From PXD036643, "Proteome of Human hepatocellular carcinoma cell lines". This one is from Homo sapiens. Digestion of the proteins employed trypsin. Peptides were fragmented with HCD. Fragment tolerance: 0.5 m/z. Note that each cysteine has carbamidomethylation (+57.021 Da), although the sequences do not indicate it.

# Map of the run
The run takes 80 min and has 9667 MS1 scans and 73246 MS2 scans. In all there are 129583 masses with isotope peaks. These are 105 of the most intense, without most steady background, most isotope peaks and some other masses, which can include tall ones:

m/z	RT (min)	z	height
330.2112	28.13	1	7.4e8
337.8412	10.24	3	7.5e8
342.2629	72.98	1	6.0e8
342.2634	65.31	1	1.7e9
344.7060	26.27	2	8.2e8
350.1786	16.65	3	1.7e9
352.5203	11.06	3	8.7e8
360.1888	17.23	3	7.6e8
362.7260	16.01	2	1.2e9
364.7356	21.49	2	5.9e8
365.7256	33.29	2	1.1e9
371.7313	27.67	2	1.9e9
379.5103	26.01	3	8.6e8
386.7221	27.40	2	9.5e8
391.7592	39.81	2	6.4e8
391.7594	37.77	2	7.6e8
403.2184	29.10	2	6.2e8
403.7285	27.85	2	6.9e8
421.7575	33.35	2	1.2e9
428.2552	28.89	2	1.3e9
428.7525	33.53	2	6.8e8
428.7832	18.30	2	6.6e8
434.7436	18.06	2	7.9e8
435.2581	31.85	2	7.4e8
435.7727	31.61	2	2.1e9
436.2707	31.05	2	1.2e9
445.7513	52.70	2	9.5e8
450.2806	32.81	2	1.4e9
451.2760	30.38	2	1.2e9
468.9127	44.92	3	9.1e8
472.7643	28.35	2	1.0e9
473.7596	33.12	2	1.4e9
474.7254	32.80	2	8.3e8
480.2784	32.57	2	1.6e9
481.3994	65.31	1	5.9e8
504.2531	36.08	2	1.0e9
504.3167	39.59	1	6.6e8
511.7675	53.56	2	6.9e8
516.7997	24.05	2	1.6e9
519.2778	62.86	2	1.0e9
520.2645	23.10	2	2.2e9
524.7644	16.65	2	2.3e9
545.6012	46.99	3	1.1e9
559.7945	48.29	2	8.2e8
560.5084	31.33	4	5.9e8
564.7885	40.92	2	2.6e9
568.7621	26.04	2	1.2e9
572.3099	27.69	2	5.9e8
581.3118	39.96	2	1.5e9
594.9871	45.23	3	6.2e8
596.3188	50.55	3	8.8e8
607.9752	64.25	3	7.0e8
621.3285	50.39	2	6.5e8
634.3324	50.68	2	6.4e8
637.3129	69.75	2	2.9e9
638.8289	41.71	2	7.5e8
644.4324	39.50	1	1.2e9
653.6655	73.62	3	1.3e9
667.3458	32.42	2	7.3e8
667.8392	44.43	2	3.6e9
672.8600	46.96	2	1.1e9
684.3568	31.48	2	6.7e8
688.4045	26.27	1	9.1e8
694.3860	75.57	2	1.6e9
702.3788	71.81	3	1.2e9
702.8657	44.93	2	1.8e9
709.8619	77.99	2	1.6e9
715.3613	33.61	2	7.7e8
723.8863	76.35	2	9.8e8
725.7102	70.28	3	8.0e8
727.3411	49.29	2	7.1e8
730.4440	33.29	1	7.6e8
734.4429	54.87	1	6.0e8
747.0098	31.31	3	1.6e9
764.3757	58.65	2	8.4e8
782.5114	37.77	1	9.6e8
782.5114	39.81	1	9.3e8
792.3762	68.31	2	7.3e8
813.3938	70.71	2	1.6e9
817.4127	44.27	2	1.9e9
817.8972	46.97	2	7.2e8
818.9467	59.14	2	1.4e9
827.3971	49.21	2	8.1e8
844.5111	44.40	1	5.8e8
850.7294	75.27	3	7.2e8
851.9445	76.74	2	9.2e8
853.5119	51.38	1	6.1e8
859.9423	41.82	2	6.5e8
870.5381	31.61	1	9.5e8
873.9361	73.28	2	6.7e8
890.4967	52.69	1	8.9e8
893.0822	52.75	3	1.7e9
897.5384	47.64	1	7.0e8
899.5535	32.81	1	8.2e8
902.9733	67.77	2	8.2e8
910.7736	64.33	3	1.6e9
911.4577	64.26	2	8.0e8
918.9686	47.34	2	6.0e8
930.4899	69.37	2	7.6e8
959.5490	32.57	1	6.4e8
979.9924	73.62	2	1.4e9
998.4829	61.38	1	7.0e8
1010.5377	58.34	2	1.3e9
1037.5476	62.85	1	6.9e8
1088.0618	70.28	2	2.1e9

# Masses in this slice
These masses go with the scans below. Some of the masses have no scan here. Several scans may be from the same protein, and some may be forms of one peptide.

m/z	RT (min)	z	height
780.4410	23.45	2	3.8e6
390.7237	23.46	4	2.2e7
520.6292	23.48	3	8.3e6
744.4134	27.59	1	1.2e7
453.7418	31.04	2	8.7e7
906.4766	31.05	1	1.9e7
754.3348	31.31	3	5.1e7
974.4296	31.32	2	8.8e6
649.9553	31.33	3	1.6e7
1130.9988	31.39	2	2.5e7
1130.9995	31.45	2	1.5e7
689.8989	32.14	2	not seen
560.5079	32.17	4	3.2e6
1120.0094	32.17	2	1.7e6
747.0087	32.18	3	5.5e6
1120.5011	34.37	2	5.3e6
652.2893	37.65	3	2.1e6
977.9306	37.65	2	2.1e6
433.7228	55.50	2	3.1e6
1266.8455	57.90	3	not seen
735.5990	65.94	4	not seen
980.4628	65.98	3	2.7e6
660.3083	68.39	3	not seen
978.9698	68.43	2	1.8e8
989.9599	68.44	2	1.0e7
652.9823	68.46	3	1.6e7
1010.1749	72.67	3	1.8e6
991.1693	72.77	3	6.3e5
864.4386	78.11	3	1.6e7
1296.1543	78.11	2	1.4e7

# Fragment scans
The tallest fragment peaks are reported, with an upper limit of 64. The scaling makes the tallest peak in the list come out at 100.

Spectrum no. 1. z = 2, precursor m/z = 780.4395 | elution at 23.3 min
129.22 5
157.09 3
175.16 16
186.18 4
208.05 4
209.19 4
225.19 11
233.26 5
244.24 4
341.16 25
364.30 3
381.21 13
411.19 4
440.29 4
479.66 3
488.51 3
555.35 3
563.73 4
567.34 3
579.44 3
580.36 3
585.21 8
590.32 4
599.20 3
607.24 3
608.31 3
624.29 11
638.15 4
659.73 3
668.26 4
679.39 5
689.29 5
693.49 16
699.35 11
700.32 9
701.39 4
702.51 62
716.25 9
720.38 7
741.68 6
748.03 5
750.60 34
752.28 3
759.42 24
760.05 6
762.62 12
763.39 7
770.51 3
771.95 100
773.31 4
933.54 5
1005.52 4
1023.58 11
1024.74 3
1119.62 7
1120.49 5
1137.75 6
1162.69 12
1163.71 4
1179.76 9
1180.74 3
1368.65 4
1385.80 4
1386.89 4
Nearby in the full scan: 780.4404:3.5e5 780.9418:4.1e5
Ion assignments: 175.16: y1, 1179.76: y10, 225.19: b2, 381.21: b3, 607.24: b5, 720.38: b6, 1385.80: b12, 693.49: b12^2, 157.09: y1-H2O, 567.34: y5-H2O, 1162.69: y10-NH3, 364.30: b3-NH3, 590.32: b5-NH3, 702.51: b6-H2O, 579.44: a5, 1163.71: y10-NH3 iso1, 1180.74: y10 iso1, 1386.89: b12 iso1
Possible sequences:
  SHRPELVRPALER (99%)

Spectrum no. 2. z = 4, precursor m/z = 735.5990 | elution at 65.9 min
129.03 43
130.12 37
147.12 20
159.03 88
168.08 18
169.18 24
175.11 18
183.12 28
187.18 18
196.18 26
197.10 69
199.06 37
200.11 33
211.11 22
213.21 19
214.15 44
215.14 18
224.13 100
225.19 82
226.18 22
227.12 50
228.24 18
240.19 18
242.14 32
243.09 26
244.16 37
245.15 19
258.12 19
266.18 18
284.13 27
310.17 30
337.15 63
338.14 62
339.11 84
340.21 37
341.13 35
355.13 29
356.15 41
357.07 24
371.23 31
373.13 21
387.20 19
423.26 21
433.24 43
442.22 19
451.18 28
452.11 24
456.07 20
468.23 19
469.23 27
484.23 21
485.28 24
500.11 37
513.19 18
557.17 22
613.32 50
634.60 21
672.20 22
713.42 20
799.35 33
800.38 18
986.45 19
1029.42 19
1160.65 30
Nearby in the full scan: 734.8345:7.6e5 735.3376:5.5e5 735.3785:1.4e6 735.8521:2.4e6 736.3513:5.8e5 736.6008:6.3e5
Ion assignments: 147.12: y1, 284.13: y2, 371.23: y3, 500.11: y4, 613.32: y5, 799.35: y6, 242.14: b2, 356.15: b3, 469.23: b4, 129.03: y1-H2O, 266.18: y2-H2O, 224.13: b2-H2O, 339.11: b3-NH3, 451.18: b4-H2O, 214.15: a2, 159.03: imm W, 800.38: y6 iso1
Possible sequences:
  QLNLPENTDDWTKEDVNQWLESHK (90%)

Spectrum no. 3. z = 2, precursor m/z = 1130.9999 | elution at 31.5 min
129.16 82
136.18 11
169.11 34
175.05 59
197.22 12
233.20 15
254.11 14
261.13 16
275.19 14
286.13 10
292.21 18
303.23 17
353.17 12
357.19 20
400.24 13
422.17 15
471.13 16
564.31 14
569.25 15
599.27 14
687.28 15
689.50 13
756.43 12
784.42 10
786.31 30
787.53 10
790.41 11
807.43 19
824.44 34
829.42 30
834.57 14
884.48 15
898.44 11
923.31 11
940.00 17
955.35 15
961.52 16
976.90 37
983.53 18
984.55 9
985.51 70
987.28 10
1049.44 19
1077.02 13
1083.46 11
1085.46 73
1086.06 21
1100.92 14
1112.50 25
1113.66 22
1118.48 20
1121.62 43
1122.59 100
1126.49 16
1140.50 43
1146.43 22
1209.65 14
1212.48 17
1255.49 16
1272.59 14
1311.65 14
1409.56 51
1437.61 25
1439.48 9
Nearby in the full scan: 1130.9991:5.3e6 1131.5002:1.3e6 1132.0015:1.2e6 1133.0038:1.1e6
Ion assignments: 175.05: y1, 303.23: y2, 564.31: y4, 824.44: y6, 961.52: y7, 1121.62: y8, 1272.59: y9, 985.51: y15^2, 1049.44: y16^2, 292.21: b2, 1140.50: b9, 1437.61: b11, 286.13: y2-NH3, 400.24: y3-NH3, 1255.49: y9-NH3, 275.19: b2-NH3, 1112.50: a9, 807.43: y6-NH3 or y12^2
Possible sequences:
  YKPVCNQVECHPYFNQR plus a sodium ion in place of a proton (+21.982 Da), site not determined (90%)

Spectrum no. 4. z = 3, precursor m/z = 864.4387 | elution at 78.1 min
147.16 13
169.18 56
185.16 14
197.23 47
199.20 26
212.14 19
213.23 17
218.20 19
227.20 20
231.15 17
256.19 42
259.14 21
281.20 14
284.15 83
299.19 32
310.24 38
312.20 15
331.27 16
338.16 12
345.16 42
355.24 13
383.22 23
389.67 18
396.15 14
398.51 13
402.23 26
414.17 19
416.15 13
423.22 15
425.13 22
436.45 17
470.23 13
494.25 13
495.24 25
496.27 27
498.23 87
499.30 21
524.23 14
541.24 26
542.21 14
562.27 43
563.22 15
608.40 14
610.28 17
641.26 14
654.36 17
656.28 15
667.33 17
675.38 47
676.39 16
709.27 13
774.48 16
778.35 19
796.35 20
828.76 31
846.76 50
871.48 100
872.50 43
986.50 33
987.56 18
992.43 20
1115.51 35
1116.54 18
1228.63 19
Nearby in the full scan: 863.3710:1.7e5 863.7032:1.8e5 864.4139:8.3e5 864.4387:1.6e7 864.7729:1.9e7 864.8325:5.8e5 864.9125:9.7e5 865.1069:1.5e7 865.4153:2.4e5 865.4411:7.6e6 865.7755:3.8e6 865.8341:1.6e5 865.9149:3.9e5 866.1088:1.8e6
Ion assignments: 147.16: y1, 218.20: y2, 331.27: y3, 402.23: y4, 562.27: y5, 675.38: y6, 774.48: y7, 871.48: y8, 436.45: y8^2, 986.50: y9, 1115.51: y10, 1228.63: y11, 259.14: b2, 641.26: b5, 524.23: b4-H2O, 231.15: a2, 338.16: y6^2 or b3-H2O, 563.22: y5 iso1, 676.39: y6 iso1, 872.50: y8 iso1, 987.56: y9 iso1, 1116.54: y10 iso1
Possible sequences:
  EEPWVDPNSPVLLEDPVLCALAK (99%)

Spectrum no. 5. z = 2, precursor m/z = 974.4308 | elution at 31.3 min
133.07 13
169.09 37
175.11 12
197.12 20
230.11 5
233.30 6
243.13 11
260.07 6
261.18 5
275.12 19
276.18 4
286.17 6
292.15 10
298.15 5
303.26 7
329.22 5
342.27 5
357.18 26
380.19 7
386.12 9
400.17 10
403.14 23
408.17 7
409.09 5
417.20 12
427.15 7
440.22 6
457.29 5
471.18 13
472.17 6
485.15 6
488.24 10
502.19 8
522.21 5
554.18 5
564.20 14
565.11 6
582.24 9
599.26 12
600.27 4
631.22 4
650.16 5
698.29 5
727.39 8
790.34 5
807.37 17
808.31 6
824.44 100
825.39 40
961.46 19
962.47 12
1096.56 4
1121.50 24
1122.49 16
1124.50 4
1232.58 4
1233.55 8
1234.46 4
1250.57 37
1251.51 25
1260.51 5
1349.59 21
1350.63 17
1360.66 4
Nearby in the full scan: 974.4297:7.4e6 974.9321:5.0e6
Compared with scan 3, this peptide measures about 313.14 Da lighter. Shared peaks include that scan's y1, y2, y4, y6, y7 and y8. Shifted by that mass: that scan's b11 to 1124.50 (b9 here).
Ion assignments: 175.11: y1, 303.26: y2, 417.20: y3, 564.20: y4, 727.39: y5, 824.44: y6, 961.46: y7, 1121.50: y8, 1250.57: y9, 1349.59: y10, 197.12: b2, 357.18: b3, 471.18: b4, 599.26: b5, 698.29: b6, 1124.50: b9, 286.17: y2-NH3, 400.17: y3-NH3, 807.37: y6-NH3, 1232.58: y9-H2O, 1233.55: y9-NH3, 582.24: b5-NH3, 169.09: a2, 329.22: a3, 565.11: y4 iso1, 600.27: b5 iso1, 808.31: y6-NH3 iso1, 825.39: y6 iso1, 962.47: y7 iso1, 1122.49: y8 iso1, 1234.46: y9-NH3 iso1, 1251.51: y9 iso1, 1350.63: y10 iso1
Possible sequences:
  PVCNQVECHPYFNQR (99%)

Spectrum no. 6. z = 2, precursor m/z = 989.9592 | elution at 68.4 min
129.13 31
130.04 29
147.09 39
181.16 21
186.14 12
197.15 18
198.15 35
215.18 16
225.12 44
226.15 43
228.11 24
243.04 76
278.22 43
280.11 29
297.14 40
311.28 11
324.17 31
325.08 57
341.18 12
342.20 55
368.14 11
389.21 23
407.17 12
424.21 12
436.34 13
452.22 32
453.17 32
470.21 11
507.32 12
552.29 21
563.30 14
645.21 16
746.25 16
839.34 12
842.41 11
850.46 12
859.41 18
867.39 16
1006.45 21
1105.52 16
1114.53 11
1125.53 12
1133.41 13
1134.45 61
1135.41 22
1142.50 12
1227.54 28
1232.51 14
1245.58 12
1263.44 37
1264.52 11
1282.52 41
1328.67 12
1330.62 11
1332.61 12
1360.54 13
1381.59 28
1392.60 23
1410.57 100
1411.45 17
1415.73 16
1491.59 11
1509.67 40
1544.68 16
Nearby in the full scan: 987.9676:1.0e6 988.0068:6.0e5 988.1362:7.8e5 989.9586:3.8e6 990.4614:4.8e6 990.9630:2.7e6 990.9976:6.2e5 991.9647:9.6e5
Ion assignments: 147.09: y1, 278.22: y2, 407.17: y3, 1263.44: y10, 1410.57: y11, 1509.67: y12, 243.04: b2, 342.20: b3, 470.21: b4, 867.39: b7, 1142.50: b9, 129.13: y1-H2O, 389.21: y3-H2O, 1245.58: y10-H2O, 1392.60: y11-H2O, 1491.59: y12-H2O, 225.12: b2-H2O, 324.17: b3-H2O, 325.08: b3-NH3, 452.22: b4-H2O, 453.17: b4-NH3, 552.29: b5-NH3, 850.46: b7-NH3, 1125.53: b9-NH3, 215.18: a2, 839.34: a7, 1114.53: a9, 1328.67: a11, 1544.68: a13, 1264.52: y10 iso1, 1411.45: y11 iso1
Possible sequences:
  QNVQVFEFQLTSEEMK + a sodium ion in place of a proton (+21.982 Da) (site open) (90%)

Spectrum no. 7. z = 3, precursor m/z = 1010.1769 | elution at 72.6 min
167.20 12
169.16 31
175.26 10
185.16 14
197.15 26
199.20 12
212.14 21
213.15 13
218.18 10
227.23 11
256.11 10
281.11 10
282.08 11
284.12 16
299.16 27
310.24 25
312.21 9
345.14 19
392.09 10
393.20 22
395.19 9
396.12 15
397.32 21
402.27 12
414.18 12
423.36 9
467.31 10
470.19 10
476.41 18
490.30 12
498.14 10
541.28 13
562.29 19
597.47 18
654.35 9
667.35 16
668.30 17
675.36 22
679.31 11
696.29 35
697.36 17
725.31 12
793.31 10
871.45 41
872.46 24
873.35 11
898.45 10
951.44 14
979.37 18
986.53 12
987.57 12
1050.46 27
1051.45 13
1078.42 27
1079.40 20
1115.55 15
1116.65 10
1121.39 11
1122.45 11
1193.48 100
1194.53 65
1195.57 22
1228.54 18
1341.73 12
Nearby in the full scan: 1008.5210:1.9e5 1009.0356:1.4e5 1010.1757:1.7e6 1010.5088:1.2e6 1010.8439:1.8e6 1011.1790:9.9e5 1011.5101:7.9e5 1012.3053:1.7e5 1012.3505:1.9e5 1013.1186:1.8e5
Relative to scan 4, the neutral mass is about 437.21 Da heavier. Recurring here: that scan's y2, y4, y5, y6, y8, y9, y10 and y11. Moved by the same mass: scan 4's b2 to 696.29 (b6 here), b5 to 1078.42 (b9 here).
Ion assignments: 218.18: y2, 402.27: y4, 562.29: y5, 675.36: y6, 871.45: y8, 986.53: y9, 1115.55: y10, 1228.54: y11, 1341.73: y12, 282.08: b3, 284.12: b5^2, 696.29: b6, 793.31: b7, 397.32: b7^2, 979.37: b8, 490.30: b8^2, 1078.42: b9, 1193.48: b10, 597.47: b10^2, 498.14: b13^3, 668.30: a6, 951.44: a8, 1050.46: a9, 697.36: b6 iso1, 872.46: y8 iso1, 1116.65: y10 iso1, 1194.53: b10 iso1
Possible sequences:
  GSHREEPWVDPNSPVLLEDPVLCALAK (99%)

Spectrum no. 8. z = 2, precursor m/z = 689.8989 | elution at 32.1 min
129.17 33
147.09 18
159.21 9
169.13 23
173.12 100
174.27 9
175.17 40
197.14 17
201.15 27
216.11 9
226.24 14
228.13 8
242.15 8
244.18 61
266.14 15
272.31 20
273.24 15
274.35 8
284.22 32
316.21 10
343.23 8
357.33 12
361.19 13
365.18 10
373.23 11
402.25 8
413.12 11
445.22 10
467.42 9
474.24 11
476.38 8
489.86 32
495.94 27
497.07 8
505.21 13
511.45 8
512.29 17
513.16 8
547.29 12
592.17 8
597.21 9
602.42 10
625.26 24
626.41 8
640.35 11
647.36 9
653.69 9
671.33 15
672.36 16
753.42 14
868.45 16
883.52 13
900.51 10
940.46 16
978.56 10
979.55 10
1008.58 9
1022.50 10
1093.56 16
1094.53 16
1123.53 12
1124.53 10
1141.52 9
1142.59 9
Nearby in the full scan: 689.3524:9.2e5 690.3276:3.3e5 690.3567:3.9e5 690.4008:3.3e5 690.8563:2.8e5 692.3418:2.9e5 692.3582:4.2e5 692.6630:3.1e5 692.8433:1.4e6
Ion assignments: 147.09: y1, 244.18: y2, 357.33: y3, 868.45: y8, 197.14: b2, 284.22: b3, 511.45: b5, 1022.50: b10, 129.17: y1-H2O, 226.24: y2-H2O, 753.42: y7-H2O, 978.56: y9-H2O, 489.86: y9-H2O^2, 266.14: b3-H2O, 365.18: b4-H2O, 647.36: b7-H2O, 169.13: a2
Possible sequences:
  PVSVKPGEEVIPK (99%)

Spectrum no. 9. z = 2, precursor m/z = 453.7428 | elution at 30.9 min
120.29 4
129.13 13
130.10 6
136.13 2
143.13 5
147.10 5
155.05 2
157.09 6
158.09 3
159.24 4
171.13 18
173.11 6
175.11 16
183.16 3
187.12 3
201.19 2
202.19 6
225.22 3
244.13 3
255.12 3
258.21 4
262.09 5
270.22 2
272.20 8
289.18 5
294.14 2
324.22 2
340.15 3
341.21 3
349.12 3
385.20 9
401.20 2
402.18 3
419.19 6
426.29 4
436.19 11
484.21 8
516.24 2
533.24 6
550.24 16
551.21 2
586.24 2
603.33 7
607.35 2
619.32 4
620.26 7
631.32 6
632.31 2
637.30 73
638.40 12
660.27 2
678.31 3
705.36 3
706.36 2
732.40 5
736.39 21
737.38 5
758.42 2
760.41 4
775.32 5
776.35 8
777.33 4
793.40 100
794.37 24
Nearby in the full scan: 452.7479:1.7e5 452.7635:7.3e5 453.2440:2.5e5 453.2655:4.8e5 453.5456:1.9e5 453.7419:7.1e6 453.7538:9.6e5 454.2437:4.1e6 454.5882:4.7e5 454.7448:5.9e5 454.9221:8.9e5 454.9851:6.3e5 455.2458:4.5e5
Ion assignments: 175.11: y1, 289.18: y2, 436.19: y3, 550.24: y4, 637.30: y5, 736.39: y6, 793.40: y7, 171.13: b2, 270.22: b3, 732.40: b7, 157.09: y1-H2O, 272.20: y2-NH3, 419.19: y3-NH3, 533.24: y4-NH3, 619.32: y5-H2O, 620.26: y5-NH3, 775.32: y7-H2O, 776.35: y7-NH3, 143.13: a2, 551.21: y4 iso1, 638.40: y5 iso1, 737.38: y6 iso1, 777.33: y7-NH3 iso1, 794.37: y7 iso1
Possible sequences:
  IGVSNFNR (98%)

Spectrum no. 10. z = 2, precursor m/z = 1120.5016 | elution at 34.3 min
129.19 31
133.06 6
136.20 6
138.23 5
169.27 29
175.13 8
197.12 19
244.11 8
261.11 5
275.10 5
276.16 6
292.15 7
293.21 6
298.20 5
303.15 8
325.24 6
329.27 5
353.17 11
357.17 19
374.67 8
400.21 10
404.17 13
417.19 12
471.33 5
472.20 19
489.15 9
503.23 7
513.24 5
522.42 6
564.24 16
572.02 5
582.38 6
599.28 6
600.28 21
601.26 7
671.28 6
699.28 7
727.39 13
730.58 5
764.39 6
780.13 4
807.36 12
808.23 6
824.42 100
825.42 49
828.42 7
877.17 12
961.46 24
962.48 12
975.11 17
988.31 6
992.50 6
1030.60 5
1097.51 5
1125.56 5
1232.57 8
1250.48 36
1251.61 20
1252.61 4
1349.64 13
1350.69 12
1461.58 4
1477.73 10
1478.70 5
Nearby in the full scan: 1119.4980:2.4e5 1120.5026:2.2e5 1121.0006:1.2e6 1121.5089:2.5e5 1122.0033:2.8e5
Ion assignments: 175.13: y1, 303.15: y2, 417.19: y3, 564.24: y4, 727.39: y5, 824.42: y6, 961.46: y7, 1250.48: y9, 1349.64: y10, 1477.73: y11, 877.17: y13^2, 975.11: y15^2, 292.15: b2, 400.21: y3-NH3, 807.36: y6-NH3, 1232.57: y9-H2O, 275.10: b2-NH3, 471.33: b4-NH3, 808.23: y6-NH3 iso1, 825.42: y6 iso1, 962.48: y7 iso1, 1251.61: y9 iso1, 1350.69: y10 iso1, 1478.70: y11 iso1
Possible sequences:
  YKPVCN(+0.98)QVECHPYFNQR (40%)
  YKPVCNQ(+0.98)VECHPYFNQR (30%)
Same sequence; the site is what is uncertain.

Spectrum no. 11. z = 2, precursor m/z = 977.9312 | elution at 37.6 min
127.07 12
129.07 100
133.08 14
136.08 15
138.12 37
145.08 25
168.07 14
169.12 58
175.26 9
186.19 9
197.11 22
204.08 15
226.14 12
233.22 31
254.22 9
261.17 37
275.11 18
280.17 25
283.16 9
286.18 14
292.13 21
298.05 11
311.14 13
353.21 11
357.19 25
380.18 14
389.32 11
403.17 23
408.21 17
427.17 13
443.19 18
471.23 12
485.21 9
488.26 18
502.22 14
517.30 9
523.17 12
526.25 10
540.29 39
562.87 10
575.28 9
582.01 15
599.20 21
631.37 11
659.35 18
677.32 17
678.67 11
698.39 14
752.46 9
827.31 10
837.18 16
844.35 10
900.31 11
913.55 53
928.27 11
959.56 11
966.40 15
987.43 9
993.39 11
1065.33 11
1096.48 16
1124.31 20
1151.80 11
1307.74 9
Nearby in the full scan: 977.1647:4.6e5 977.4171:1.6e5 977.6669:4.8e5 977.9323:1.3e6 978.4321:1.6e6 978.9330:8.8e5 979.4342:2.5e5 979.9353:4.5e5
Ion assignments: 133.08: y1, 280.17: y2, 443.19: y3, 540.29: y4, 677.32: y5, 966.40: y7, 1065.33: y8, 292.13: b2, 389.32: b3, 488.26: b4, 523.17: y4-NH3, 659.35: y5-H2O, 275.11: b2-NH3, 471.23: b4-NH3, 631.37: b5-NH3
Possible sequences:
  YKPVCNQVECHPYFN (99%)

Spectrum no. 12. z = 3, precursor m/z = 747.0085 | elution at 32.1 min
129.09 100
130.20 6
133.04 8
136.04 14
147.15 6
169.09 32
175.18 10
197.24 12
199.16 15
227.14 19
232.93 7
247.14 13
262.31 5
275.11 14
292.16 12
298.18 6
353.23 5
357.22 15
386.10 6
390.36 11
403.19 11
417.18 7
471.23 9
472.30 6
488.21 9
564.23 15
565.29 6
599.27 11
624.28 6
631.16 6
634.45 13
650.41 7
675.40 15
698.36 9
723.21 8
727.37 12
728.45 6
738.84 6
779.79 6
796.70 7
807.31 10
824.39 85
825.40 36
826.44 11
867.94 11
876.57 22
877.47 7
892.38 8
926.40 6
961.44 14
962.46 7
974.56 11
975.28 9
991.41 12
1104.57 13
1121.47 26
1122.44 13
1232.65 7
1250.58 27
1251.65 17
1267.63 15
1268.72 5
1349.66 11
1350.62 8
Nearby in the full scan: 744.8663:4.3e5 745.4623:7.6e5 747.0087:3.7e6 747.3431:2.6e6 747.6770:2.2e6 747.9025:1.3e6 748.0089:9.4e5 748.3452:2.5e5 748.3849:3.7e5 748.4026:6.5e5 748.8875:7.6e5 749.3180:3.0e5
Compared with scan 3, the neutral mass is about 21.98 Da lighter. Recurring here: that scan's b2, y1, y4, y6, y7 and y8. Moved by the same mass, divided by the ion's charge: that scan's y9 to 1250.58, y15^2 to 974.56.
Ion assignments: 175.18: y1, 417.18: y3, 564.23: y4, 727.37: y5, 824.39: y6, 961.44: y7, 1121.47: y8, 1250.58: y9, 1349.66: y10, 675.40: y10^2, 876.57: y13^2, 926.40: y14^2, 974.56: y15^2, 292.16: b2, 488.21: b4, 807.31: y6-NH3, 275.11: b2-NH3, 471.23: b4-NH3, 136.04: imm Y, 565.29: y4 iso1, 728.45: y5 iso1, 825.40: y6 iso1, 962.46: y7 iso1, 1122.44: y8 iso1, 1251.65: y9 iso1, 1350.62: y10 iso1
Possible sequences:
  YKPVCNQVECHPYFNQR (99%)

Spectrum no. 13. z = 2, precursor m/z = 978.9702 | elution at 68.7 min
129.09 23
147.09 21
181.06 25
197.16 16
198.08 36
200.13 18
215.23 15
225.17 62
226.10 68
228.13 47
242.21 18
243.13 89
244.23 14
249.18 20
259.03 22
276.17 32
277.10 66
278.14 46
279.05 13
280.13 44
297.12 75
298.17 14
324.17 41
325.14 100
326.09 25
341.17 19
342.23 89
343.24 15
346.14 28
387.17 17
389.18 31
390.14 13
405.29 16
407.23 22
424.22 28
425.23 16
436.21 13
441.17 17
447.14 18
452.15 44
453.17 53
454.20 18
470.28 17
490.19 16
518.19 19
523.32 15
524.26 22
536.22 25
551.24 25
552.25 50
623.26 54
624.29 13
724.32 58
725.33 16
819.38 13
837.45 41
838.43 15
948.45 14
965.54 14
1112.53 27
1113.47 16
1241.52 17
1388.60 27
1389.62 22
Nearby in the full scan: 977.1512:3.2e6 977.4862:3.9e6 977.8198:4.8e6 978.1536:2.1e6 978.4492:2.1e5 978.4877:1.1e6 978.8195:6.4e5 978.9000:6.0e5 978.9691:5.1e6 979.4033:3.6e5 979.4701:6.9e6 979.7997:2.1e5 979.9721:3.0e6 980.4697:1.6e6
Relative to scan 6, the neutral mass is about 21.98 Da lighter. Shared peaks include that scan's b2, b3, b4, y1 and y3. Moved by the same mass: that scan's y10 to 1241.52, y11 to 1388.60.
Ion assignments: 147.09: y1, 407.23: y3, 536.22: y4, 623.26: y5, 724.32: y6, 837.45: y7, 965.54: y8, 1112.53: y9, 1241.52: y10, 1388.60: y11, 243.13: b2, 342.23: b3, 470.28: b4, 129.09: y1-H2O, 389.18: y3-H2O, 518.19: y4-H2O, 819.38: y7-H2O, 948.45: y8-NH3, 225.17: b2-H2O, 226.10: b2-NH3, 324.17: b3-H2O, 325.14: b3-NH3, 452.15: b4-H2O, 453.17: b4-NH3, 551.24: b5-H2O, 552.25: b5-NH3, 215.23: a2, 454.20: b4-NH3 iso1, 624.29: y5 iso1, 725.33: y6 iso1, 838.43: y7 iso1, 1113.47: y9 iso1, 1389.62: y11 iso1
Possible sequences:
  QNVQVFEFQLTSEEMK (99%)

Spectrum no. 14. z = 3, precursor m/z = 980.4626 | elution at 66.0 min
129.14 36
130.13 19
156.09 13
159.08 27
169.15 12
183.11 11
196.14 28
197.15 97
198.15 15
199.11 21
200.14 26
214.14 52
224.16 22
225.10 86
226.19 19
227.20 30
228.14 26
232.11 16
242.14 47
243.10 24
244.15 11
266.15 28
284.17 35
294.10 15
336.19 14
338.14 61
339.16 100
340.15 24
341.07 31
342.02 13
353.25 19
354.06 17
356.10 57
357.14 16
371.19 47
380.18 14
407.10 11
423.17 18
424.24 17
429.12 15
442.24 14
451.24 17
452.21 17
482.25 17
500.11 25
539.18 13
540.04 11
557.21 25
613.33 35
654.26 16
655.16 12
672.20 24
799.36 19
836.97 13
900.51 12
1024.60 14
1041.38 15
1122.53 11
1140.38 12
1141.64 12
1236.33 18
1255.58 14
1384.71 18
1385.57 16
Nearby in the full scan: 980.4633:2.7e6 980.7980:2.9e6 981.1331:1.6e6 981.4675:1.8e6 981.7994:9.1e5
The same neutral mass as scan 2, in a different charge state and at about the same time. Shared peaks include that scan's b2, b3, y2, y3, y4, y5 and y6.
Ion assignments: 284.17: y2, 371.19: y3, 500.11: y4, 613.33: y5, 799.36: y6, 1041.38: y8, 1255.58: y10, 1384.71: y11, 1236.33: y20^2, 242.14: b2, 356.10: b3, 129.14: y1-H2O, 266.15: y2-H2O, 353.25: y3-H2O, 482.25: y4-H2O, 224.16: b2-H2O, 225.10: b2-NH3, 338.14: b3-H2O, 339.16: b3-NH3, 451.24: b4-H2O, 452.21: b4-NH3, 214.14: a2, 900.51: b15^2 or y14^2, 1122.53: b10-H2O or y9-H2O, 1140.38: b10 or y9, 159.08: imm W, 357.14: b3 iso1, 1385.57: y11 iso1
Possible sequences:
  QLNLPENTDDWTKEDVNQWLESHK (99%)

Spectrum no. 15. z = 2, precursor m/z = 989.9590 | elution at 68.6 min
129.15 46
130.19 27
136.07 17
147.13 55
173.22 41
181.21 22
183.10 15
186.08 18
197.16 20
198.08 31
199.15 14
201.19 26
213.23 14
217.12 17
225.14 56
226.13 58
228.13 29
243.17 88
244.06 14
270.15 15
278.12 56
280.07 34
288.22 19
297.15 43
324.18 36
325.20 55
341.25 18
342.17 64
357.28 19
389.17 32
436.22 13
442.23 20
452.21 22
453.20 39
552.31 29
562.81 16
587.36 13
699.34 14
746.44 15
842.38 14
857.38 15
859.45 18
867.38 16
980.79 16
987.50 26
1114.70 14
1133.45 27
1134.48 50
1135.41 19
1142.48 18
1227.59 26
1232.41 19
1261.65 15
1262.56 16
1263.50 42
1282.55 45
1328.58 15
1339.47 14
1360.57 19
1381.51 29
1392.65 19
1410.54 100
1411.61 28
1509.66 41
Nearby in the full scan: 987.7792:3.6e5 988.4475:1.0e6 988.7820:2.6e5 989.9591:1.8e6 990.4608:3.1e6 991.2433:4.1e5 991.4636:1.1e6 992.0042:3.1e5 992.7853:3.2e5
Same precursor as scan 6 and at about the same time. Shared peaks include scan 6's b3, b7, b9, y1, y2, y10, y11 and y12.
Ion assignments: 147.13: y1, 278.12: y2, 1263.50: y10, 1410.54: y11, 1509.66: y12, 243.17: b2, 342.17: b3, 867.38: b7, 1142.48: b9, 129.15: y1-H2O, 389.17: y3-H2O, 1392.65: y11-H2O, 746.44: y12-H2O^2, 225.14: b2-H2O, 226.13: b2-NH3, 324.18: b3-H2O, 325.20: b3-NH3, 452.21: b4-H2O, 453.20: b4-NH3, 552.31: b5-NH3, 699.34: b6-NH3, 442.23: a4, 1227.59: a10, 980.79: precursor-H2O^2, 1411.61: y11 iso1
Possible sequences:
  QNVQVFEFQLTSEEMK with a sodium ion in place of a proton (+21.982 Da); the site is not settled (90%)

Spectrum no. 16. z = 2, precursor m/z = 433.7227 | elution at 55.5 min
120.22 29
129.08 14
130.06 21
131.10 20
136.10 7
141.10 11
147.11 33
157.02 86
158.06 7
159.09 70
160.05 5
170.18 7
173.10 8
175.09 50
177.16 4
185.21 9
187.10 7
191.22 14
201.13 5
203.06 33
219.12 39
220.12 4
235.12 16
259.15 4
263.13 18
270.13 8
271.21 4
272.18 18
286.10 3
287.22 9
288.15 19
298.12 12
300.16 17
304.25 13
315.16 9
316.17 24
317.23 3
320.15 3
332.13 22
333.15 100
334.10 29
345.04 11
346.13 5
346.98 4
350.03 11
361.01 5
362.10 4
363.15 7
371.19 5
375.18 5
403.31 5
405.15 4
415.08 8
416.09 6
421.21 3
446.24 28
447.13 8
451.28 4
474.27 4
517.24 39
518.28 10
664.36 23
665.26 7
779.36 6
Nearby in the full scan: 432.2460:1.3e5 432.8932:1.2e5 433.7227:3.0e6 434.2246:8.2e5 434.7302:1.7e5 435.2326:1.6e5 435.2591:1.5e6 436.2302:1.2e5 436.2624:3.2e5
Ion assignments: 147.11: y1, 333.15: y2, 446.24: y3, 517.24: y4, 259.15: y4^2, 664.36: y5, 779.36: y6, 203.06: b2, 350.03: b3, 421.21: b4, 129.08: y1-H2O, 130.06: y1-NH3, 315.16: y2-H2O, 316.17: y2-NH3, 332.13: b3-H2O, 175.09: a2, 159.09: imm W, 447.13: y3 iso1, 518.28: y4 iso1, 665.26: y5 iso1
Possible sequences:
  SDFALWK (99%)

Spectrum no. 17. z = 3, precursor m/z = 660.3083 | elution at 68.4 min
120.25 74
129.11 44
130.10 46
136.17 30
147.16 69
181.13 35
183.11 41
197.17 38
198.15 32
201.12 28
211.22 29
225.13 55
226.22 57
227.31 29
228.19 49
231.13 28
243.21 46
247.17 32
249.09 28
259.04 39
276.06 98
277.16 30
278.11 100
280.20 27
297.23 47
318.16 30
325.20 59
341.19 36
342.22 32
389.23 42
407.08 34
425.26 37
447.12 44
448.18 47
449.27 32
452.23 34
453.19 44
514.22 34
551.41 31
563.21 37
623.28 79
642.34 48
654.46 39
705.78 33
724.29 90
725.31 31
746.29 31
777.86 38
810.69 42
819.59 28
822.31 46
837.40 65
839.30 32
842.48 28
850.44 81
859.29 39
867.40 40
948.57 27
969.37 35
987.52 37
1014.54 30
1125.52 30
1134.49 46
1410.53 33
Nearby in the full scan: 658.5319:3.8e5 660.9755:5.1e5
The same neutral mass as scan 15, in a different charge state and at about the same time. A modification may sit on another residue here, which would move the fragments between the two sites. Shared peaks include that scan's b2, y1, y2 and y11.
Ion assignments: 147.16: y1, 278.11: y2, 407.08: y3, 746.29: y6, 859.29: y7, 987.52: y8, 1134.49: y9, 1410.53: y11, 705.78: y11^2, 819.59: y13^2, 243.21: b2, 129.11: y1-H2O, 842.48: b14-H2O^2 or y7-NH3, 654.46: precursor-H2O^3, 120.25: imm F
Possible sequences:
  QNVQVFEFQLTSEEMK + a sodium ion in place of a proton (+21.982 Da) (site open) (90%)

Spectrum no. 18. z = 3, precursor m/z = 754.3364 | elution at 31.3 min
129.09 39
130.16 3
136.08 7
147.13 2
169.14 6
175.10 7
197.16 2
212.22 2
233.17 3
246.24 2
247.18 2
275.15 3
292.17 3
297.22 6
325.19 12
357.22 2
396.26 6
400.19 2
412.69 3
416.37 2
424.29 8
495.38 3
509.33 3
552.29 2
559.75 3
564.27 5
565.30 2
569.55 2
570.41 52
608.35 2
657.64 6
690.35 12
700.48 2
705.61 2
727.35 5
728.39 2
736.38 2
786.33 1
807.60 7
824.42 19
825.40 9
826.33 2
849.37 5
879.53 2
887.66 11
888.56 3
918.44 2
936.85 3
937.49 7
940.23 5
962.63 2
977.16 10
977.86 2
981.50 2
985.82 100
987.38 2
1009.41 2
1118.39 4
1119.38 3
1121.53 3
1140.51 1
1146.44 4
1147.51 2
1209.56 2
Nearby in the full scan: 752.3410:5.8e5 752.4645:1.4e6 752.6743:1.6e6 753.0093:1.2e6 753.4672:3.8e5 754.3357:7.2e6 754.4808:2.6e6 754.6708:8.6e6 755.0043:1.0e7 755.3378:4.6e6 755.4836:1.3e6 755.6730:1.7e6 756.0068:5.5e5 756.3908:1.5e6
The same neutral mass as scan 3, at another charge and at about the same time. Shared peaks include scan 3's b2, b9, y1, y4, y6, y8 and y15^2.
Ion assignments: 175.10: y1, 564.27: y4, 727.35: y5, 824.42: y6, 412.69: y6^2, 1121.53: y8, 887.66: y13^2, 936.85: y14^2, 985.82: y15^2, 292.17: b2, 495.38: b8^2, 1140.51: b9, 570.41: b9^2, 849.37: b13^2, 400.19: y3-NH3, 275.15: b2-NH3, 690.35: b16-H2O^3, 565.30: y4 iso1, 728.39: y5 iso1, 825.40: y6 iso1
Possible sequences:
  YKPVCNQVECHPYFNQR with a sodium ion in place of a proton (+21.982 Da); the site is not settled (90%)

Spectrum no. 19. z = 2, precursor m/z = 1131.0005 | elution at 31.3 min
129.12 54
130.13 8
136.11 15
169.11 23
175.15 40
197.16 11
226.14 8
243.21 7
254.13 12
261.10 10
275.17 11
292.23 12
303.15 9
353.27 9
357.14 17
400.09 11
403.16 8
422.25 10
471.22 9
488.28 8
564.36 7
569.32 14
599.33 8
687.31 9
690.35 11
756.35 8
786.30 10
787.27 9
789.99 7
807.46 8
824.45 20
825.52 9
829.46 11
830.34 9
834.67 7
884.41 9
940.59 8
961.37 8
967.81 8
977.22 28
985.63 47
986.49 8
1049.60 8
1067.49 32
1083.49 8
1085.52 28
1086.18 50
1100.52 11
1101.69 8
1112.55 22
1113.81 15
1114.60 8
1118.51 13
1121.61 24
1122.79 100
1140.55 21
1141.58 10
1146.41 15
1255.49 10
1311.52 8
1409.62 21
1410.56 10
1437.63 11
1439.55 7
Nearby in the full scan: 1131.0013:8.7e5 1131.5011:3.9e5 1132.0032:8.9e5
Same neutral mass as scan 18, at another charge and at about the same time. Shared peaks include scan 18's b2, b9, y1, y4, y6, y8 and y15^2.
Ion assignments: 175.15: y1, 303.15: y2, 564.36: y4, 824.45: y6, 961.37: y7, 1121.61: y8, 985.63: y15^2, 1049.60: y16^2, 292.23: b2, 488.28: b4, 1140.55: b9, 1437.63: b11, 1255.49: y9-NH3, 275.17: b2-NH3, 471.22: b4-NH3, 1112.55: a9, 1409.62: a11, 807.46: y6-NH3 or y12^2, 825.52: y6 iso1, 1141.58: b9 iso1
Possible sequences:
  YKPVCNQVECHPYFNQR, carrying a sodium ion in place of a proton (+21.982 Da) at an undetermined site (90%)

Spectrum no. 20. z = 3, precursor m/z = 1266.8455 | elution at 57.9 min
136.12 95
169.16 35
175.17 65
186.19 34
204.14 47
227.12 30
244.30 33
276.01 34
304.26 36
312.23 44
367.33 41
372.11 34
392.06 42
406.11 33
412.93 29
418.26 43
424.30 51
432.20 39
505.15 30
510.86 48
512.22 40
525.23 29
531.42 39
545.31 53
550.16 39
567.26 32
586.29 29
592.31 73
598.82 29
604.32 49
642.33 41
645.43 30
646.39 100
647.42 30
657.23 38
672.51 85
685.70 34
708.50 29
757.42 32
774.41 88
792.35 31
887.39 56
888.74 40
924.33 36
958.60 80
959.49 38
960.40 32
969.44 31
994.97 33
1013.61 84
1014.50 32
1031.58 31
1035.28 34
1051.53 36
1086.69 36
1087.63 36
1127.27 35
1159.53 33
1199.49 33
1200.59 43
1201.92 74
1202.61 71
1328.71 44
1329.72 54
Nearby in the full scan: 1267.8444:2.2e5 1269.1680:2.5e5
Ion assignments: none
Possible sequences: none found

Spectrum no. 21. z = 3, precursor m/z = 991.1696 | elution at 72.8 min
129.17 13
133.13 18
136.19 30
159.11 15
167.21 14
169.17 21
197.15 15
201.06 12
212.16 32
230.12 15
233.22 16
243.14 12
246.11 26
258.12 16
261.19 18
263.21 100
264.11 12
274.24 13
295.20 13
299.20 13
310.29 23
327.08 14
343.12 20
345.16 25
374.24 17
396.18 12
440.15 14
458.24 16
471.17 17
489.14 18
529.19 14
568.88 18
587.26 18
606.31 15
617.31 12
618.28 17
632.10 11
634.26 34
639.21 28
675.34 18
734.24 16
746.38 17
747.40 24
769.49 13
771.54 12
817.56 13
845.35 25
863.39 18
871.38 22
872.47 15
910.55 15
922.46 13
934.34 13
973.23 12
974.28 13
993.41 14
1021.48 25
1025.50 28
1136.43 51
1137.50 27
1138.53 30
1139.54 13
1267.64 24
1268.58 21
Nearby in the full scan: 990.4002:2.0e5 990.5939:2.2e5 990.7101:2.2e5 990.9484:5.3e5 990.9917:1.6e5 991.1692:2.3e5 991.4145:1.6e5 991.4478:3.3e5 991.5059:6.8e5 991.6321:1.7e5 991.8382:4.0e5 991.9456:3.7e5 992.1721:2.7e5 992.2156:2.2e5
Against scan 7, the neutral mass is about 57.02 Da lighter. Recurring here: scan 7's y6 and y8. Moved by the same mass, divided by the ion's charge: that scan's b6 to 639.21 (b5 here), b8 to 922.46 (b7 here), b9 to 1021.48 (b8 here), b10 to 1136.43 (b9 here), b10^2 to 568.88 (b9^2 here).
Ion assignments: 675.34: y6, 871.38: y8, 769.49: y14^2, 1025.50: y19^2, 639.21: b5, 922.46: b7, 1021.48: b8, 1136.43: b9, 568.88: b9^2, 617.31: b10^2, 201.06: y2-NH3, 863.39: b15-H2O^2, 993.41: b17^2 or a8, 159.11: imm W, 1137.50: b9 iso1
Possible sequences:
  SHREEPWVDPNSPVLLEDPVLCALAK (90%)

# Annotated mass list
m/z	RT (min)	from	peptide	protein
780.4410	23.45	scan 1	SHRPELVRPALER	AKR1C1 (or a close relative)
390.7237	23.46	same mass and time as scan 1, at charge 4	SHRPELVRPALER	AKR1C1 (or a close relative)
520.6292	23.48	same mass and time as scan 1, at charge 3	SHRPELVRPALER	AKR1C1 (or a close relative)
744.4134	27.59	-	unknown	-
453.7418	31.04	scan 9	IGVSNFNR	AKR1C1 (or a close relative)
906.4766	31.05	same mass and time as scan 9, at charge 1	IGVSNFNR	AKR1C1 (or a close relative)
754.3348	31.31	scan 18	YKPVCNQVECHPYFNQR with a sodium ion in place of a proton (+21.982 Da); the site is not settled	AKR1C1 (or a close relative)
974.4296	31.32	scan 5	PVCNQVECHPYFNQR	AKR1C1 (or a close relative)
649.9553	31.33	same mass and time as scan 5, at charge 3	PVCNQVECHPYFNQR	AKR1C1 (or a close relative)
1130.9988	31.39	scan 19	YKPVCNQVECHPYFNQR plus a sodium ion in place of a proton (+21.982 Da), site not determined	AKR1C1 (or a close relative)
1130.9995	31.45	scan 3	YKPVCNQVECHPYFNQR, carrying a sodium ion in place of a proton (+21.982 Da) at an undetermined site	AKR1C1 (or a close relative)
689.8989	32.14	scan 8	PVSVKPGEEVIPK	AKR1C1 (or a close relative)
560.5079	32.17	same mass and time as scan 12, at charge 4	YKPVCNQVECHPYFNQR	AKR1C1 (or a close relative)
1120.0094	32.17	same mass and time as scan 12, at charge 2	YKPVCNQVECHPYFNQR	AKR1C1 (or a close relative)
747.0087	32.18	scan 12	YKPVCNQVECHPYFNQR	AKR1C1 (or a close relative)
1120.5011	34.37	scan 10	YKPVCN(+0.98)QVECHPYFNQR (only a guess)	AKR1C1 (or a close relative), if the peptide is right
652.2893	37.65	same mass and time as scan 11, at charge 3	YKPVCNQVECHPYFN	AKR1C1 (or a close relative)
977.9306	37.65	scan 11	YKPVCNQVECHPYFN	AKR1C1 (or a close relative)
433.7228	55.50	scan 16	SDFALWK	CARS2
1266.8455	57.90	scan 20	unknown	-
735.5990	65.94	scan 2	QLNLPENTDDWTKEDVNQWLESHK	SAMD9
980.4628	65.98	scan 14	QLNLPENTDDWTKEDVNQWLESHK	SAMD9
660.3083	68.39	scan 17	QNVQVFEFQLTSEEMK, carrying a sodium ion in place of a proton (+21.982 Da) at an undetermined site	AKR1C1 (or a close relative)
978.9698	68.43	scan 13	QNVQVFEFQLTSEEMK	AKR1C1 (or a close relative)
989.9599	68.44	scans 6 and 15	QNVQVFEFQLTSEEMK plus a sodium ion in place of a proton (+21.982 Da), site not determined	AKR1C1 (or a close relative)
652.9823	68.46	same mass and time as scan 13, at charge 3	QNVQVFEFQLTSEEMK	AKR1C1 (or a close relative)
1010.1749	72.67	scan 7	GSHREEPWVDPNSPVLLEDPVLCALAK	AKR1C1 (or a close relative)
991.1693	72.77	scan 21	SHREEPWVDPNSPVLLEDPVLCALAK	AKR1C1 (or a close relative)
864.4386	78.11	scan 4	EEPWVDPNSPVLLEDPVLCALAK	AKR1C1 (or a close relative)
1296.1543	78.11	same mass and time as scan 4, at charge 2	EEPWVDPNSPVLLEDPVLCALAK	AKR1C1 (or a close relative)

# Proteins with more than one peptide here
- Scans 1, 3, 4, 5, 6, 7, 8, 9, 11, 12, 13, 15, 17, 18, 19 and 21: 10 peptides of Aldo-keto reductase family 1 member C1 (AKR1C1, Q04828). These scans cover residues 89-101, 119-131, 163-170, 184-200, 220-246 and 279-294 of its 323 residues. Each could also come from a close relative. Scan 10 may belong here too.